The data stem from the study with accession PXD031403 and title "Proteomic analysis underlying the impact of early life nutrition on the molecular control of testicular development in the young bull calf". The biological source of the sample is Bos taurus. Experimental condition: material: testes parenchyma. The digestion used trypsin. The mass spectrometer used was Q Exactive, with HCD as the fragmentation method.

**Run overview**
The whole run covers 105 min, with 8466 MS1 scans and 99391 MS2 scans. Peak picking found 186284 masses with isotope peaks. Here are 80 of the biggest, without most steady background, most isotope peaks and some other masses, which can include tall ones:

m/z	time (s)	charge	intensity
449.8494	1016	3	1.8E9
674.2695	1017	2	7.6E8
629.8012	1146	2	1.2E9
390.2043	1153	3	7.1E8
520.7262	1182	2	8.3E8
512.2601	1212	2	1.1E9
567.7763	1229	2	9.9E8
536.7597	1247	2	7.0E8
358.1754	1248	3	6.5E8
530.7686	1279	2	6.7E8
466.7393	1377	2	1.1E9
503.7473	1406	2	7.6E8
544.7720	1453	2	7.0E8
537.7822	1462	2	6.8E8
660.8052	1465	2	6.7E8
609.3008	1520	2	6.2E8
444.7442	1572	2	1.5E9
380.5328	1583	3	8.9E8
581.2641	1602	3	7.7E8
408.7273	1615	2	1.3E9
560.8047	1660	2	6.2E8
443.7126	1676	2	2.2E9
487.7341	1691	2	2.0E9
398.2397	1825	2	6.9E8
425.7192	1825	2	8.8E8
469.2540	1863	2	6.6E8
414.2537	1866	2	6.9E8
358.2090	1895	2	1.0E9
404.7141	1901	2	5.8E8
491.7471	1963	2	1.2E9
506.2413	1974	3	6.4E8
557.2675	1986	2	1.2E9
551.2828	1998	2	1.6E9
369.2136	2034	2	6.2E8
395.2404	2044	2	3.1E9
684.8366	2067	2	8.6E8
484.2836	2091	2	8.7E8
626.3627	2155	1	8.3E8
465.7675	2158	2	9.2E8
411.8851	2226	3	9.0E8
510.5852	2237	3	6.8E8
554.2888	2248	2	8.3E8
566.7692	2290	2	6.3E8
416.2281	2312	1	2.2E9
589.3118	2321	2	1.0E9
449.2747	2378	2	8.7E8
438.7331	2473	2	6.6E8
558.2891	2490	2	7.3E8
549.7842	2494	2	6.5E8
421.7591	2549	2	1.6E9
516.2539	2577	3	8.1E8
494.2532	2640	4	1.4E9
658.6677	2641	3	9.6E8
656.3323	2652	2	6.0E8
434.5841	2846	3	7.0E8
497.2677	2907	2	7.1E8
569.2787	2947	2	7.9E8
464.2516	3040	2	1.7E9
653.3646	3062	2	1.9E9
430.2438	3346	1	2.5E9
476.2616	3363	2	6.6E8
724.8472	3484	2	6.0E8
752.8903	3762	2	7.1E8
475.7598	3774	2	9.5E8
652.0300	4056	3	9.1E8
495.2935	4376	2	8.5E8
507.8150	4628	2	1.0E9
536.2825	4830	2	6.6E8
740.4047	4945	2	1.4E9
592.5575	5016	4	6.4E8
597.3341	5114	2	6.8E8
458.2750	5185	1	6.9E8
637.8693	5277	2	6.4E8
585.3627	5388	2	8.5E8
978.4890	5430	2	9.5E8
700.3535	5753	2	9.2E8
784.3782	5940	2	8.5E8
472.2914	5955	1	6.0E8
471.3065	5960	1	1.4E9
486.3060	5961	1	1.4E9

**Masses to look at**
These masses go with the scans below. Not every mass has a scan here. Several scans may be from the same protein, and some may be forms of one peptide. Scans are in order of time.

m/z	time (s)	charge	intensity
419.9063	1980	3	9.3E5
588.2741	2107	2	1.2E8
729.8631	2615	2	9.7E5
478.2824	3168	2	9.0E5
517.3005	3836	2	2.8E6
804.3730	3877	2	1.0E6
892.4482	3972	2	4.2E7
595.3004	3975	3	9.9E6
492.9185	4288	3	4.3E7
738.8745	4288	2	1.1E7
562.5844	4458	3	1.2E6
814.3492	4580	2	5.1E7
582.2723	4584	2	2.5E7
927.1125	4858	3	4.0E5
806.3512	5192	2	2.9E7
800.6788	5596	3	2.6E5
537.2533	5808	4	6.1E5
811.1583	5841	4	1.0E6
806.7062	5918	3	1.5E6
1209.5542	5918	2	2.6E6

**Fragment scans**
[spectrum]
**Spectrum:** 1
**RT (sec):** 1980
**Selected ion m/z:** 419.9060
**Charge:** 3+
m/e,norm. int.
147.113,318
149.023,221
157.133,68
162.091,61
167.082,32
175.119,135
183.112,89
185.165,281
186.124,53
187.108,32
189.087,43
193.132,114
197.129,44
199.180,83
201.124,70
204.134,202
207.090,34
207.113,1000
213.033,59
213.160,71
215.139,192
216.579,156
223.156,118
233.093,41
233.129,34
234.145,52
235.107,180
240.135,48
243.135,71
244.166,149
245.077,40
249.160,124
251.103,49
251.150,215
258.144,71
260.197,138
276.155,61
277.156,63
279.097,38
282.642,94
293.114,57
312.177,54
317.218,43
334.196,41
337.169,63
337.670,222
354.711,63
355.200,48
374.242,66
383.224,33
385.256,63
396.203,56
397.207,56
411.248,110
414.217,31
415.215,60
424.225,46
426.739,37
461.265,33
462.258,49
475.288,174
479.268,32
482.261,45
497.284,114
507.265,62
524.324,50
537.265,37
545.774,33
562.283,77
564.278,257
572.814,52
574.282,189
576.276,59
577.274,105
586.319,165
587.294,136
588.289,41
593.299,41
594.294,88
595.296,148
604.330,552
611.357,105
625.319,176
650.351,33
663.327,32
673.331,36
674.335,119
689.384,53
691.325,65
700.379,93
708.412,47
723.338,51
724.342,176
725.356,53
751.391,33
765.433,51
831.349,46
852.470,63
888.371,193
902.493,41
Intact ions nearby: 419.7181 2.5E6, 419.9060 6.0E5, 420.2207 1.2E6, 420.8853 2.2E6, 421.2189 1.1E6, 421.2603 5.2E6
Ion assignments:
y1 147.11
y2 276.16
y6 689.38
y8 902.49
y10^2 572.81
y2-18 258.14
y9-18^2 507.27
a2 199.18
Peptide call: ILENVEVKGEK (leaning, 75%)
From: Peptidyl-prolyl cis-trans isomerase D (PPID, P26882), if the peptide is right

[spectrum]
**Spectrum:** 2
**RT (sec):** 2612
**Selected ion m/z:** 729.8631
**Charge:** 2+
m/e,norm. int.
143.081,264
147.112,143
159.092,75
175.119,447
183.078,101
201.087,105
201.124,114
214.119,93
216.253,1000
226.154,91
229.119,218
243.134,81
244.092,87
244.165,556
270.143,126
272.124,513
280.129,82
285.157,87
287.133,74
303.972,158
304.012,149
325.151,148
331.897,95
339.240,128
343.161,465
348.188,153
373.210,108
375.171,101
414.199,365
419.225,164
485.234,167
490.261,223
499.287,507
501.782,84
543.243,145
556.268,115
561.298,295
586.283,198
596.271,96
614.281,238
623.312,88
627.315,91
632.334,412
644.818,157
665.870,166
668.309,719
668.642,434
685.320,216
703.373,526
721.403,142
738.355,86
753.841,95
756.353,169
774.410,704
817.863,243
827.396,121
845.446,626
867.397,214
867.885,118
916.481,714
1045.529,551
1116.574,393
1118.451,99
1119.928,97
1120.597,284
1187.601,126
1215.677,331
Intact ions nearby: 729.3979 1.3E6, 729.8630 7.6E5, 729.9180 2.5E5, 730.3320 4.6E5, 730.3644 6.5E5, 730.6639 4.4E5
Ion assignments:
y1 147.11
y4 348.19
y5 419.23
y6 490.26
y7 561.30
y8 632.33
y9 703.37
y10 774.41
y11 845.45
y12 916.48
y13 1045.53
y14 1116.57
y15 1187.60
b2 143.08
b3 272.12
b4 343.16
b5 414.20
b6 543.24
b7 614.28
b8 685.32
b9 756.35
b10 827.40
b4-18 325.15
b7-18 596.27
a7 586.28
int. AE-18 183.08
int. AE 201.09
int. AAA 214.12
int. AAAA 285.16
int. AAGS 287.13
Peptide call: AAEAAEAAAAAAAAGSGK (confident, 99%)
From: Zinc finger TRAF-type-containing protein 1 (ZFTRAF1, P0DW91)

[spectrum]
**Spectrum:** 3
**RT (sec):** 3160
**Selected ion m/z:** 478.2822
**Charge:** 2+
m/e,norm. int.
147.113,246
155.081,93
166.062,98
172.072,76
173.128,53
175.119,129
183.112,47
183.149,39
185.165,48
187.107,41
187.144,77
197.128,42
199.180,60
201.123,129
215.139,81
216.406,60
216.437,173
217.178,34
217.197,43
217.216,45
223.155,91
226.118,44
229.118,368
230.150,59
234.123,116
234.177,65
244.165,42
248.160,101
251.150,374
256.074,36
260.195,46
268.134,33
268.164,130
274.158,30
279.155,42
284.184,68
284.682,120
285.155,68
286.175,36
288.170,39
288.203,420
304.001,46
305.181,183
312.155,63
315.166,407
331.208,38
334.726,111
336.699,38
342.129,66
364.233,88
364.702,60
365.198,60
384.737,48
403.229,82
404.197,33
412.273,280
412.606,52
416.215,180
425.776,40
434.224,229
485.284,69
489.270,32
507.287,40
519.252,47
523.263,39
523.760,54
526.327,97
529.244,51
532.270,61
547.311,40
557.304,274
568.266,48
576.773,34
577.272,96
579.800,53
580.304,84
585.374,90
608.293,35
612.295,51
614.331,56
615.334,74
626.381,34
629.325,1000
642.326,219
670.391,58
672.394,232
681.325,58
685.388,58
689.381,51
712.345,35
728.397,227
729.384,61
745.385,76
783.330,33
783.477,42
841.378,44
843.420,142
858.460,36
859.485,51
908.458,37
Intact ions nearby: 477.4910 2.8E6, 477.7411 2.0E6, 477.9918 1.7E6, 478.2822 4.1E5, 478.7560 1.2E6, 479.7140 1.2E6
Ion assignments:
y1 175.12
y3 331.21
y5 557.30
y5^2 279.16
y6 670.39
y7 783.48
b3 286.18
b2-18 155.08
b3-18 268.16
Peptide call: ATLLPEGVR (fairly confident, 90%)
From: Proline rich 15 (PRR15, G3MXB8)
Likely also present: LDVPEDLR (2+, m/z 478.76): b2 229.12, y2 288.20, y3 403.23, y4 532.27, y5 629.33, y6 728.40, y7 843.42

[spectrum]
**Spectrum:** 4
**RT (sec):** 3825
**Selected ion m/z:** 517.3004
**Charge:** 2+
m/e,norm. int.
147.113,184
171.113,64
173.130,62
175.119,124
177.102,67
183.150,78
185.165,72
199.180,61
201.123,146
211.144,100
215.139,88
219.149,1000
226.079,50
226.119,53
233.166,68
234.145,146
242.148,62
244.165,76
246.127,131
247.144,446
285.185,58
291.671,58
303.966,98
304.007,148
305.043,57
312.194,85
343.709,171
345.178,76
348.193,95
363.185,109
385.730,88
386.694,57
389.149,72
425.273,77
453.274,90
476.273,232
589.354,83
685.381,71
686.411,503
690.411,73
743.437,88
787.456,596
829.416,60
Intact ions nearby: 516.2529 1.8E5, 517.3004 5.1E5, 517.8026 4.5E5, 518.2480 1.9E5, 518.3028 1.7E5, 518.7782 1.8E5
Ion assignments:
y1 147.11
y2 234.15
y3 363.19
y4 476.27
y5 589.35
y6 686.41
y6^2 343.71
y7 787.46
b2 247.14
b3 348.19
y3-18 345.18
a2 219.15
int. VT-28 173.13
int. PI-28 183.15
int. VT 201.12
int. PI 211.14
int. TPI 312.19
int. TPIL 425.27
int. PILE 453.27
Peptide call: FVTPILESK (confident, 99%)
From: Ammonium transporter Rh type B (RHBG, Q95M77)

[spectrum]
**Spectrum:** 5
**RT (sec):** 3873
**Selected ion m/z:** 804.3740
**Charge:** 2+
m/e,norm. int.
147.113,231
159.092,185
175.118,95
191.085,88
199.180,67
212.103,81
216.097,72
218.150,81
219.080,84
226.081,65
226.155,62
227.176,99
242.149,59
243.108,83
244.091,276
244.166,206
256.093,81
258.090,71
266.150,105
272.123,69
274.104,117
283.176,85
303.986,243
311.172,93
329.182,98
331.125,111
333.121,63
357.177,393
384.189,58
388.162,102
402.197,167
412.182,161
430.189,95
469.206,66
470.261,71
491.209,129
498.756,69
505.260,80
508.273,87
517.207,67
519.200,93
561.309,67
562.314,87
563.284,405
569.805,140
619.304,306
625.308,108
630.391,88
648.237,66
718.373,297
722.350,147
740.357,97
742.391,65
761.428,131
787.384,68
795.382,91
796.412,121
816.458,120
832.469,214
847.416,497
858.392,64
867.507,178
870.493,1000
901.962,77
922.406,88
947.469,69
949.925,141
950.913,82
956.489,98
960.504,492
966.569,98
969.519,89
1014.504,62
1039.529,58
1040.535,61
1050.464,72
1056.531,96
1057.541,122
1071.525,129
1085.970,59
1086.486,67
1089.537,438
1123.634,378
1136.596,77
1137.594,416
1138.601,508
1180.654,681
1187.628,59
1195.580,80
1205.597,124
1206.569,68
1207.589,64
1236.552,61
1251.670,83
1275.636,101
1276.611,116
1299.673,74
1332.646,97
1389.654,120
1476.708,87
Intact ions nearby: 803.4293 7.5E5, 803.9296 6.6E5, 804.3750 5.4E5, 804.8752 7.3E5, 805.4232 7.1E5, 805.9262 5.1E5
Ion assignments:
y1 147.11
y2 218.15
y5 505.26
y6 619.30
y7 718.37
y8 847.42
y9 960.50
y10 1089.54
y11 1275.64
y12 1332.65
y13 1389.65
y14 1476.71
b2 219.08
b4 333.12
b5 519.20
b6 648.24
y3-18 329.18
y10-18 1071.53
b3-18 258.09
a2 191.09
a5 491.21
precursor-18^2 795.38
int. SGGW 388.16
imm. W 159.09
Peptide call: MSGGWELEVNGTEAK (confident, 99%)
From: Complement component 1 Q subcomponent-binding protein, mitochondrial (C1QBP, Q3T0B6)

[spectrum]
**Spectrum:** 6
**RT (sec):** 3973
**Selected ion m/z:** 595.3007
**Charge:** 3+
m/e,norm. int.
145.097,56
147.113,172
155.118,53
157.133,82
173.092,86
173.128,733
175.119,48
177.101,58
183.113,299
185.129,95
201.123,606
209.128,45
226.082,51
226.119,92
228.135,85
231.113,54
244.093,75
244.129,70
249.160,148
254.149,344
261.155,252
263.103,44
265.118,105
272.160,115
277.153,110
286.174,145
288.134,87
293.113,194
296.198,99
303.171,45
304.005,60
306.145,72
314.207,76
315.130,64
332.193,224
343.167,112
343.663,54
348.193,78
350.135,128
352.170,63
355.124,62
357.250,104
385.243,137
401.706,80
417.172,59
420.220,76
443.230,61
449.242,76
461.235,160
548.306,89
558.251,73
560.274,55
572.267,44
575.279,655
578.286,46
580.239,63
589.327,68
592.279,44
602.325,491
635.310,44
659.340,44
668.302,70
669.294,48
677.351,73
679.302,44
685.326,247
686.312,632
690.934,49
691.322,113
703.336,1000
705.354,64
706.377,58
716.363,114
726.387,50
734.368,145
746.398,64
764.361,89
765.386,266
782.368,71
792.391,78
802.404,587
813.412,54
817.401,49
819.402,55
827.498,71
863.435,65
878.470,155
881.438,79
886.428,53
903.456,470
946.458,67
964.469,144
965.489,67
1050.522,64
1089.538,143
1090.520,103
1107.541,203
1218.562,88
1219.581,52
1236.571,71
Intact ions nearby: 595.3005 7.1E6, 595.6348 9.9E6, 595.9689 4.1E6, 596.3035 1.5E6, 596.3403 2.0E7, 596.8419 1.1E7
Ion assignments:
y1 147.11
y2 261.16
y3 332.19
y4 461.24
y5 575.28
y6 703.34
y6^2 352.17
y7 802.40
y7^2 401.71
y8 903.46
y9 1050.52
y10 1107.54
y14^2 792.39
b2 201.12
b3 272.16
b4 385.24
b5 548.31
b6 677.35
b7 734.37
b8 881.44
y2-17 244.13
y5-17 558.25
y6-18 685.33
y6-17 686.31
y6-18^2 343.17
y8-17 886.43
y10-18 1089.54
y10-17 1090.52
y12-18^2 691.32
b2-18 183.11
b3-18 254.15
b6-18 659.34
b7-18 716.36
b8-18 863.44
b9-18 964.47
a2 173.13
a4 357.25
a7 706.38
int. TA-28 145.10
int. AL-28 157.13
int. TA 173.09
int. AL 185.13
int. NE-18 226.08
int. VQ 228.14
int. NE 244.09
int. LY-28 249.16
int. YE-28 265.12
int. LY 277.15
int. TAL 286.17
int. GFT-18 288.13
int. YE 293.11
int. GFT 306.15
int. NEA 315.13
int. ALY 348.19
int. YEG 350.14
int. TALY 449.24
Peptide call: VTALYEGFTVQNEANK (confident, 99%)
From: Fibrinogen beta chain (FGB, P02676)

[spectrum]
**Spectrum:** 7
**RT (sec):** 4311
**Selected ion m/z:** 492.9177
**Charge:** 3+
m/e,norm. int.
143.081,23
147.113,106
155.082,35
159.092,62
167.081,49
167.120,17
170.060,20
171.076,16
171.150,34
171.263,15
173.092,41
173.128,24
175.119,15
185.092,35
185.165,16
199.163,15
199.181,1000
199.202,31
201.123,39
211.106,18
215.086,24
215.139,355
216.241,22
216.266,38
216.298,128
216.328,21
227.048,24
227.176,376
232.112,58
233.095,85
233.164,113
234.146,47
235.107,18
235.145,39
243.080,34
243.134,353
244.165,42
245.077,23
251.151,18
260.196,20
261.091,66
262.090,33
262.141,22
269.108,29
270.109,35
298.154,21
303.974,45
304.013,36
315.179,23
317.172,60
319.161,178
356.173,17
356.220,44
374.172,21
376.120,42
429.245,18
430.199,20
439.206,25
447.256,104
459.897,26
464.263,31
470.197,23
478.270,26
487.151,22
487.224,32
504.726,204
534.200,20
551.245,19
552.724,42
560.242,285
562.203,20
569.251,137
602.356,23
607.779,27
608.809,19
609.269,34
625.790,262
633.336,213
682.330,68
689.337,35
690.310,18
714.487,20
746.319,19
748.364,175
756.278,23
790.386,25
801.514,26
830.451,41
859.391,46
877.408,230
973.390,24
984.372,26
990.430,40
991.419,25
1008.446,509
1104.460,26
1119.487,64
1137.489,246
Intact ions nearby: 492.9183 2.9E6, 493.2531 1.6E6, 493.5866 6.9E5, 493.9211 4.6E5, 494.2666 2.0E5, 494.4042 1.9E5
Ion assignments:
y1 147.11
y2 262.14
y3 319.16
y4 447.26
y5 633.34
y5^2 317.17
y6 748.36
y7 877.41
y7^2 439.21
y8 1008.45
y8^2 504.73
y9 1137.49
y9^2 569.25
y10^2 625.79
y11^2 682.33
b2 227.18
y4-18 429.25
y7-18 859.39
y7-18^2 430.20
y8-18 990.43
y8-17 991.42
y9-18 1119.49
y9-18^2 560.24
a2 199.18
int. IE-28 215.14
int. EM-28 233.10
int. EM-18 243.08
int. IE 243.13
int. ED 245.08
int. EM 261.09
int. WK 315.18
int. LIE 356.22
int. IEM 374.17
int. MED 376.12
imm. W 159.09
Peptide call: LLIEMEDWKGDK (confident, 99%)
From: Fibrinogen beta chain (FGB, P02676)

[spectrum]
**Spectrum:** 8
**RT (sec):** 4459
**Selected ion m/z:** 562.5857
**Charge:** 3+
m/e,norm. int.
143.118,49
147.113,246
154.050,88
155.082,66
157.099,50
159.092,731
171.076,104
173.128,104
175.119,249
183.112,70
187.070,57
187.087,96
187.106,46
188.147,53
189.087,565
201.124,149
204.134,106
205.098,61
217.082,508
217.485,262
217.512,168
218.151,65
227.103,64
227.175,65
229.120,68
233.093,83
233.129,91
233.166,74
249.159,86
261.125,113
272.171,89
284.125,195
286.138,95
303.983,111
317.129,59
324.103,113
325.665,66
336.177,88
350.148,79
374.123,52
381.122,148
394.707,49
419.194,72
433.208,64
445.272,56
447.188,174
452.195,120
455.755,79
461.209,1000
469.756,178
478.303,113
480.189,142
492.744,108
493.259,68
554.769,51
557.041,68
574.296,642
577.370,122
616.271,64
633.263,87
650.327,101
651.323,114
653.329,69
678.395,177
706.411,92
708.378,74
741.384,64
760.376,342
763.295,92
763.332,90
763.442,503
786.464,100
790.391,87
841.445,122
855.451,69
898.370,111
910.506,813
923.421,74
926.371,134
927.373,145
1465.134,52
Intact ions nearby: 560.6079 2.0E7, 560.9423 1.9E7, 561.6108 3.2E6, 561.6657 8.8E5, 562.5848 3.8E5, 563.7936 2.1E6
Ion assignments:
y1 175.12
y4 461.21
y5 574.30
y6 760.38
y7 923.42
b2 324.10
b3 381.12
b4 480.19
b7 763.30
b8 926.37
a4 452.20
a8 898.37
int. PGE 284.13
int. C[Carbamidomethyl]GV 317.13
int. PGEY 447.19
int. PGEYW 633.26
imm. W 159.09
b8 isotope 927.37
Peptide call: YC[Carbamidomethyl]GVPGEYWLGNDR (confident, 99%)
From: Fibrinogen beta chain (FGB, P02676)

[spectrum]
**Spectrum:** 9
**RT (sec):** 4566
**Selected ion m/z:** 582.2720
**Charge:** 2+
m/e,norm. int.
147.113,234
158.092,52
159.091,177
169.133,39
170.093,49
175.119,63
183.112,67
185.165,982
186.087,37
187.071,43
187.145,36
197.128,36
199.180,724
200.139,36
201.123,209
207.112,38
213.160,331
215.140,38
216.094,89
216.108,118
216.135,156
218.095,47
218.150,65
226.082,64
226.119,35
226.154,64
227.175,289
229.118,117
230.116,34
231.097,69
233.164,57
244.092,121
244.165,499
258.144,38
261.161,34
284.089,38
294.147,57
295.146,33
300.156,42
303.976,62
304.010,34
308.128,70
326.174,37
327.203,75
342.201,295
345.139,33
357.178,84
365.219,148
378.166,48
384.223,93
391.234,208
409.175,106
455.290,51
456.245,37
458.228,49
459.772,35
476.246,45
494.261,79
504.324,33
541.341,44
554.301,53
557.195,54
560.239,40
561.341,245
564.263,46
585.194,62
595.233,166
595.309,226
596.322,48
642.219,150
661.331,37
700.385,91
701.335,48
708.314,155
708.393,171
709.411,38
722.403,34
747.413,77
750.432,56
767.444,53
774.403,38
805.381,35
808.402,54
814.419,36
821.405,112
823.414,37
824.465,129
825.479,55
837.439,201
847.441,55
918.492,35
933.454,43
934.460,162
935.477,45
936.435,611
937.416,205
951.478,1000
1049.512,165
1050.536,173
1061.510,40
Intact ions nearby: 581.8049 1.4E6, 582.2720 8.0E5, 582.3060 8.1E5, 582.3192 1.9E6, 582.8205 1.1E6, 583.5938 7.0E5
Ion assignments:
y1 147.11
y2 244.17
y3 391.23
y4 504.32
y5 561.34
y6 747.41
b2 187.07
y2-18 226.15
b3-18 284.09
b5-18 585.19
b6-18 642.22
imm. W 159.09
Peptide call: EGDDWGIFPK (fairly confident, 90%)
From: Peptidyl-prolyl cis-trans isomerase D (PPID, P26882)

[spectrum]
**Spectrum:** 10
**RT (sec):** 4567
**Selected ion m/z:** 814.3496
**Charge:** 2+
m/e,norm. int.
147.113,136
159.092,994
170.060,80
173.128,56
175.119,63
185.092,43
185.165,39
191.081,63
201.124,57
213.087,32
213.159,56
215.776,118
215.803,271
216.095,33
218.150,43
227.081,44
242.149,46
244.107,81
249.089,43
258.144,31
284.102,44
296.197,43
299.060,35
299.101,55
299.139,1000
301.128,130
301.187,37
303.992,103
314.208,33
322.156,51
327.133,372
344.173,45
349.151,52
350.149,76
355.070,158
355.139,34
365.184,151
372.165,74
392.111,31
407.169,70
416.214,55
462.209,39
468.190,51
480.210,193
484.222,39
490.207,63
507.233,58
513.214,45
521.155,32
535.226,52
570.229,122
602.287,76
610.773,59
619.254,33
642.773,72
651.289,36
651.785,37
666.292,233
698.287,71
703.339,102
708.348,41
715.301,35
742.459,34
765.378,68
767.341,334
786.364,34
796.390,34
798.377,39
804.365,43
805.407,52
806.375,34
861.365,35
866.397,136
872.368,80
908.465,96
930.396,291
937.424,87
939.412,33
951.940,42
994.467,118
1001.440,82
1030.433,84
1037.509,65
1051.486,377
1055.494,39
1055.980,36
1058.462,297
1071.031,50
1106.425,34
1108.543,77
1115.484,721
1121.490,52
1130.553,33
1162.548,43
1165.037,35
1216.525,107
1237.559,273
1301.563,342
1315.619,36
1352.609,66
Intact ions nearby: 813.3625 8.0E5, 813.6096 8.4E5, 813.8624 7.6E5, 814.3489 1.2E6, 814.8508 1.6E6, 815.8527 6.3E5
Ion assignments:
y1 147.11
y2 218.15
y3 365.18
y4 480.21
y5 666.29
y6 767.34
y7 930.40
y8 1001.44
y9 1058.46
y10 1115.48
y11 1301.56
y11^2 651.29
b2 327.13
b3 513.21
b4 570.23
b6 698.29
b7 861.37
y2-17 201.12
y3-64 301.19
y4-64 416.21
y4-18 462.21
y6-64 703.34
y9-64 994.47
y10-64 1051.49
y11-64 1237.56
y11-17^2 642.77
a2 299.14
int. WG 244.11
int. WGG 301.13
int. YW-28 322.16
int. GGAY 349.15
int. YW 350.15
int. WGGA 372.17
int. YWG 407.17
imm. W 159.09
Peptide call: YYWGGAYTWDM[Oxidation]AK (confident, 99%)
From: Fibrinogen beta chain (FGB, P02676)

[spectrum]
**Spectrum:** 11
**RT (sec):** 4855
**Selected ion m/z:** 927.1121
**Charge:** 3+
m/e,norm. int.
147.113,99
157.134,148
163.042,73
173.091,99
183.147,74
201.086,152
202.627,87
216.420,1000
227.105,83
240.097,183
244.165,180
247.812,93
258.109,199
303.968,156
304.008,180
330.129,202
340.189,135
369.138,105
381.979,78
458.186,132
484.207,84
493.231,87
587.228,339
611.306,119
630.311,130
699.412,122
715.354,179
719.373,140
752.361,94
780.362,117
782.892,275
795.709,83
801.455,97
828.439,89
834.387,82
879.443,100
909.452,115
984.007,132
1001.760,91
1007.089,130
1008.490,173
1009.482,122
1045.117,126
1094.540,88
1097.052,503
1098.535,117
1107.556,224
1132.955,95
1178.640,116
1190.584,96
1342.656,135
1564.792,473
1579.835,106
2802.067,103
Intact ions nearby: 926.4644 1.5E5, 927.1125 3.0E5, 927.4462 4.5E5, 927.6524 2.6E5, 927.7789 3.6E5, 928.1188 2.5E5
Ion assignments:
y1 147.11
y5 493.23
y7 780.36
y8 879.44
y9 1008.49
y10 1107.56
y14 1564.79
y14^2 782.89
y18^2 984.01
y20^2 1097.05
b2 201.09
b3 330.13
b4 458.19
b5 587.23
a2 173.09
int. PEL 340.19
int. EQEP 484.21
Peptide call: AEEQEPELTSTPNFVVEVTK[Carboxymethyl]DGSSK (leaning, 70%)
From: Complement component 1 Q subcomponent-binding protein, mitochondrial (C1QBP, Q3T0B6), if the peptide is right

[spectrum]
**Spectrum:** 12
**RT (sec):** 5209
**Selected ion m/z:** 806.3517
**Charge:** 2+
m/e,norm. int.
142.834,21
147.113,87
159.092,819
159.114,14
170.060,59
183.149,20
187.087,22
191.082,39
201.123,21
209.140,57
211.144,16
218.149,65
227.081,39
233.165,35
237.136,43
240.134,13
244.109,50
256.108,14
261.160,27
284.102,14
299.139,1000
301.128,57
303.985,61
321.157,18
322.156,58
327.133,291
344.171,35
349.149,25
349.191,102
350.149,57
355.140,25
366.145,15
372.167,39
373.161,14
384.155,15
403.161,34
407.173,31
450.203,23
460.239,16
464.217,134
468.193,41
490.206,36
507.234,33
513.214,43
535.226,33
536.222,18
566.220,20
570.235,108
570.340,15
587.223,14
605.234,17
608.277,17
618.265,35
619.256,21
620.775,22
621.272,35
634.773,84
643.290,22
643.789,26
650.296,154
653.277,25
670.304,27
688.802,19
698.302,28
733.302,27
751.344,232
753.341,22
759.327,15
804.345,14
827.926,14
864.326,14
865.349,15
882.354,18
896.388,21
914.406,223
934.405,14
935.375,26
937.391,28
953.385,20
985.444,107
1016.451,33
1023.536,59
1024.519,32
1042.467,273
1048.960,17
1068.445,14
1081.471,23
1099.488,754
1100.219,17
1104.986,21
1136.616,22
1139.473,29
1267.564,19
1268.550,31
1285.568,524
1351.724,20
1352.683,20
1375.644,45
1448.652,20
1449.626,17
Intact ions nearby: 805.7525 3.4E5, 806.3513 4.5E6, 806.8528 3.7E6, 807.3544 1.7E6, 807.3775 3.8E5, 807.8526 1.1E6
Compared with scan 10, this peptide measures about 16.00 Da lighter. Shared peaks include scan 10's b2, b3, b4, y1 and y2. Shifted by that mass: scan 10's y3 to 349.19, y4 to 464.22, y5 to 650.30, y6 to 751.34, y7 to 914.41.
Ion assignments:
y1 147.11
y2 218.15
y3 349.19
y4 464.22
y5 650.30
y6 751.34
y7 914.41
y8 985.44
y9 1042.47
y10 1099.49
y11 1285.57
y11^2 643.29
b2 327.13
b3 513.21
b4 570.24
y2-17 201.12
y10-18 1081.47
y11-18 1267.56
y11-17 1268.55
y11-17^2 634.77
a2 299.14
int. WG 244.11
int. WGG 301.13
int. YW-28 322.16
int. GGAY 349.15
int. YW 350.15
int. WGGA 372.17
int. TWD 403.16
int. YWG 407.17
int. YTWD 566.22
imm. W 159.09
y11^2 isotope 643.79
Peptide call: YYWGGAYTWDMAK (confident, 99%)
From: Fibrinogen beta chain (FGB, P02676)

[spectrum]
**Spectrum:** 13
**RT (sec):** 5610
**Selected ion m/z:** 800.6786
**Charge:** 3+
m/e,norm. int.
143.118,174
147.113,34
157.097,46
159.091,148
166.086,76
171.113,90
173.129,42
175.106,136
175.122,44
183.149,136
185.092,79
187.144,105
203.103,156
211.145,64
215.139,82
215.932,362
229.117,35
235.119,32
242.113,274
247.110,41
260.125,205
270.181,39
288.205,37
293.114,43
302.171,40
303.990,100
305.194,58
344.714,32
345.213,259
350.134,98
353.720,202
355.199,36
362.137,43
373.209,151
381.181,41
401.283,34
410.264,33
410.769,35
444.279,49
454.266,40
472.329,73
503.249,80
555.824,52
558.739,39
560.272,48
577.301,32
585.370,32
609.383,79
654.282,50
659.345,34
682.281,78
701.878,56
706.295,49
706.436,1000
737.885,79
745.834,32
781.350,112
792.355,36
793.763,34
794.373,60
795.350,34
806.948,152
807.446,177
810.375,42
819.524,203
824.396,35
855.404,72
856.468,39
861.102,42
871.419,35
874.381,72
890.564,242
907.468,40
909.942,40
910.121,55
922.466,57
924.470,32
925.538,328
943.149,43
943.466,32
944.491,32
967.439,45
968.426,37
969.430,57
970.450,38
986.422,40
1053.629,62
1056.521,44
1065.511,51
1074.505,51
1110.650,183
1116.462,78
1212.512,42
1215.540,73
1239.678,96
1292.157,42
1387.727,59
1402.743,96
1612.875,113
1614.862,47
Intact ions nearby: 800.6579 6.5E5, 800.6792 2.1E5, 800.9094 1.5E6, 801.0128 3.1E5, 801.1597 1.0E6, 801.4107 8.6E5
Ion assignments:
y1 147.11
y3 381.18
y7 874.38
b7 682.28
b8 781.35
b11 1212.51
y7-64 810.38
a7 654.28
imm. W 159.09
Peptide call: HGTDDGVVWMNWQGSWYSM[Oxidation]K (fairly confident, 90%)
From: Fibrinogen beta chain (FGB, P02676)
Likely also present: TTGIVM[Oxidation]DSGDGVTHTVPIYEGYALPHAILR (4+, m/z 800.66): b2 203.10, b3 260.13, y2 288.21, b4 373.21, y5 609.38, y6 706.44, y7 819.52, y8 890.56, y9 1053.63, y10 1110.65, y12 1402.74

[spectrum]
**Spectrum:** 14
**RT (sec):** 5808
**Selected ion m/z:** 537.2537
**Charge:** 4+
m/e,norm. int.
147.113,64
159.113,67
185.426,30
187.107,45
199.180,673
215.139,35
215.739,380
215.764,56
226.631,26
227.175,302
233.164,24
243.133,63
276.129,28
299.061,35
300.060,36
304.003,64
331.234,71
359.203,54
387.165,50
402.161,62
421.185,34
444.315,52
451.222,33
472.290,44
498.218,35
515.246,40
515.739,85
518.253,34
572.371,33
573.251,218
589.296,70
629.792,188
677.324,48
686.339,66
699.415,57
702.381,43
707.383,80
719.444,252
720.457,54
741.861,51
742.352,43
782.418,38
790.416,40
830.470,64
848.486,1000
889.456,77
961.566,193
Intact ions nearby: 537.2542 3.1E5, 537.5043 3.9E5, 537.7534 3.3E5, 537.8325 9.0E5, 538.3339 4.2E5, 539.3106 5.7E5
Ion assignments:
y1 147.11
y7^2 451.22
y8^2 515.74
y9^2 573.25
y10^2 629.79
y11^2 686.34
b4 402.16
b5 515.25
y11-18^2 677.32
y12-18^2 741.86
y12-17^2 742.35
b5-17 498.22
Peptide call: TGNELMEILDEMDQSHRK (fairly confident, 90%)
From: Zinc finger TRAF-type-containing protein 1 (ZFTRAF1, P0DW91)
Likely also present: LLEFQLALK (2+, m/z 537.83): b2 227.18, y3 331.23, y4 444.32, y6 719.44, y7 848.49, y8 961.57

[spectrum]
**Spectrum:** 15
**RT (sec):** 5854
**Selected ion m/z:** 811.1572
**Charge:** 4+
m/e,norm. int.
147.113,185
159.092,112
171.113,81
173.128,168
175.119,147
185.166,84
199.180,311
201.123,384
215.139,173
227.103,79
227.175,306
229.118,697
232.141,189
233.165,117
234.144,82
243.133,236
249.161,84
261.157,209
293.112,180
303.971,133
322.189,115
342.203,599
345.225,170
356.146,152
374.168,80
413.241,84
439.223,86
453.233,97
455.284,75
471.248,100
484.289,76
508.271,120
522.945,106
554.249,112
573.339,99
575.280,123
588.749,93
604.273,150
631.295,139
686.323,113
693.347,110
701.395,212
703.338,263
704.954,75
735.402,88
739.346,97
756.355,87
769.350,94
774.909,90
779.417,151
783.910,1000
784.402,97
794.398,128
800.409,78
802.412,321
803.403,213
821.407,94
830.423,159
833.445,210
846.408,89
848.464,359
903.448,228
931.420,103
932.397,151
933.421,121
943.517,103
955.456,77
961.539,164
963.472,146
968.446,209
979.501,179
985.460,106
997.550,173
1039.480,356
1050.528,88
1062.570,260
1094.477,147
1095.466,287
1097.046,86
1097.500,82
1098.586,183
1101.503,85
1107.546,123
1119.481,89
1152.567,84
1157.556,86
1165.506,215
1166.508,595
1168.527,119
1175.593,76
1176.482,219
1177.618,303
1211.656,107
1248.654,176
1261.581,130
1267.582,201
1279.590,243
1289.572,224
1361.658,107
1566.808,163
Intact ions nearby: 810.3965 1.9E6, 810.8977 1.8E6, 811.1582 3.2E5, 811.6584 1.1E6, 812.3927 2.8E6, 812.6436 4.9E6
Compared with scan 6, this peptide measures about 1457.72 Da heavier. The peaks in common include scan 6's y1, y2, y5, y6, y7, y8, y9 and y10.
Ion assignments:
y1 147.11
y2 261.16
y5 575.28
y6 703.34
y7 802.41
y8 903.45
y9 1050.53
y10 1107.55
b2 227.18
b13^2 779.42
y6-17 686.32
y7-18 784.40
b14-17^2 821.41
a2 199.18
imm. W 159.09
Peptide call: LLIEMEDWKGDKVTALYEGFTVQNEANK (fairly confident, 90%)
From: Fibrinogen beta chain (FGB, P02676)
Likely also present: DLLIAYYDVDYEK (2+, m/z 810.40): b2 229.12, b3 342.20, y3 439.22, y4 554.25, y8 1094.48, y9 1165.51

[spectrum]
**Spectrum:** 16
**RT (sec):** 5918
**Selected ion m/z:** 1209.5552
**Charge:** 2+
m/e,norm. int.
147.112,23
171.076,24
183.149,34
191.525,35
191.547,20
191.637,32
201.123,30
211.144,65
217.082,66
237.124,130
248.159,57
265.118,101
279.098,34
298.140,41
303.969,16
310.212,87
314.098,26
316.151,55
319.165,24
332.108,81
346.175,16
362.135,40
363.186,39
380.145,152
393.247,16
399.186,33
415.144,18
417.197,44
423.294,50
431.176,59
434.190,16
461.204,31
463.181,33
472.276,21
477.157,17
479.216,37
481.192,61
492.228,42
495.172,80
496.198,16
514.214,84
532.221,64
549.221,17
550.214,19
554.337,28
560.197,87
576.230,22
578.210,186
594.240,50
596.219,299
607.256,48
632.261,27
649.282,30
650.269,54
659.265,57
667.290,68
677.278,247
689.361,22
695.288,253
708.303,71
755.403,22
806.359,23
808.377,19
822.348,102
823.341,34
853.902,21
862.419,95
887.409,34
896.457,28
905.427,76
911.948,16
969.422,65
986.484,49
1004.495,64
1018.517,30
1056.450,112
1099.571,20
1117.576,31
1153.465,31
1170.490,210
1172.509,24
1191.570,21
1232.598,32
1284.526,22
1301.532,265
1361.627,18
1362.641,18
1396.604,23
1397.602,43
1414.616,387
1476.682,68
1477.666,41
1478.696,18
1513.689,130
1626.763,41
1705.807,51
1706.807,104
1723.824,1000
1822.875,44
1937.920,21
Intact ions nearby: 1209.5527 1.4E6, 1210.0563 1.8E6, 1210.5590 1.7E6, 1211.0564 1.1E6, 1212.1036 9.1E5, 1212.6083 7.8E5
Ion assignments:
y1 147.11
y2 248.16
y3 363.19
y4 492.23
y5 607.26
y6 708.30
y7 822.35
y8 969.42
y9 1056.45
y10 1170.49
y11 1301.53
y12 1414.62
y13 1513.69
y14 1626.76
y15 1723.82
y15^2 862.42
y16 1822.88
y16^2 911.95
y17 1937.92
b2 265.12
b3 380.15
b4 481.19
b5 596.22
b6 695.29
b8 905.43
b9 1004.50
b10 1117.58
b12 1362.64
y10-17 1153.47
y12-18 1396.60
y12-17 1397.60
y15-18 1705.81
y15-17 1706.81
y15-17^2 853.90
b3-18 362.14
b4-18 463.18
b5-18 578.21
b6-18 677.28
b8-18 887.41
b9-18 986.48
b10-18 1099.57
a2 237.12
a6 667.29
int. PL-28 183.15
int. PL 211.14
int. DT 217.08
int. YD 279.10
int. TDV-18 298.14
int. VPL 310.21
int. DTD-18 314.10
int. TDV 316.15
int. DTD 332.11
int. PLVL 423.29
int. DTDV 431.18
int. YDTD 495.17
int. PLVLM 554.34
Peptide call: TYDTDVPLVLMNSFNTDEDTK (confident, 99%)
From: UTP--glucose-1-phosphate uridylyltransferase (UGP2, Q07130)

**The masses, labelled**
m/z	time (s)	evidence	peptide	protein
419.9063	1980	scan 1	ILENVEVKGEK (uncertain)	PPID, if the peptide is right
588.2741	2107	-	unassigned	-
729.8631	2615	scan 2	AAEAAEAAAAAAAAGSGK	ZFTRAF1
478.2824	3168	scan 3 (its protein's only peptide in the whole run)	ATLLPEGVR	PRR15 (rests on one peptide)
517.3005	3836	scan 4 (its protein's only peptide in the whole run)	FVTPILESK	RHBG (rests on one peptide)
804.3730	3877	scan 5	MSGGWELEVNGTEAK	C1QBP
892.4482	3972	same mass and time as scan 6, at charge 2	VTALYEGFTVQNEANK	FGB
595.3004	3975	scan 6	VTALYEGFTVQNEANK	FGB
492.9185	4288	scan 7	LLIEMEDWKGDK	FGB
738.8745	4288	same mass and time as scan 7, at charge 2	LLIEMEDWKGDK	FGB
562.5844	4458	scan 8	YC[Carbamidomethyl]GVPGEYWLGNDR	FGB
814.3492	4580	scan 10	YYWGGAYTWDM[Oxidation]AK	FGB
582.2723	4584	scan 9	EGDDWGIFPK	PPID
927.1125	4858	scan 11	AEEQEPELTSTPNFVVEVTK[Carboxymethyl]DGSSK (uncertain)	C1QBP, if the peptide is right
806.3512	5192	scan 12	YYWGGAYTWDMAK	FGB
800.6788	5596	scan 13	HGTDDGVVWMNWQGSWYSM[Oxidation]K	FGB
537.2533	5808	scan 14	TGNELMEILDEMDQSHRK	ZFTRAF1
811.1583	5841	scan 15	LLIEMEDWKGDKVTALYEGFTVQNEANK	FGB
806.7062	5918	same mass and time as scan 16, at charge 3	TYDTDVPLVLMNSFNTDEDTK	UGP2
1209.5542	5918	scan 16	TYDTDVPLVLMNSFNTDEDTK	UGP2

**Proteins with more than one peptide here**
- Scans 2 and 14: 2 peptides of Zinc finger TRAF-type-containing protein 1 (ZFTRAF1, P0DW91). These scans cover residues 89-106 and 243-260 of its 410 residues.
- Scans 6, 7, 8, 10, 12, 13 and 15: 6 peptides of Fibrinogen beta chain (FGB, P02676). These scans cover residues 292-305, 317-344 and 423-455 of its 468 residues.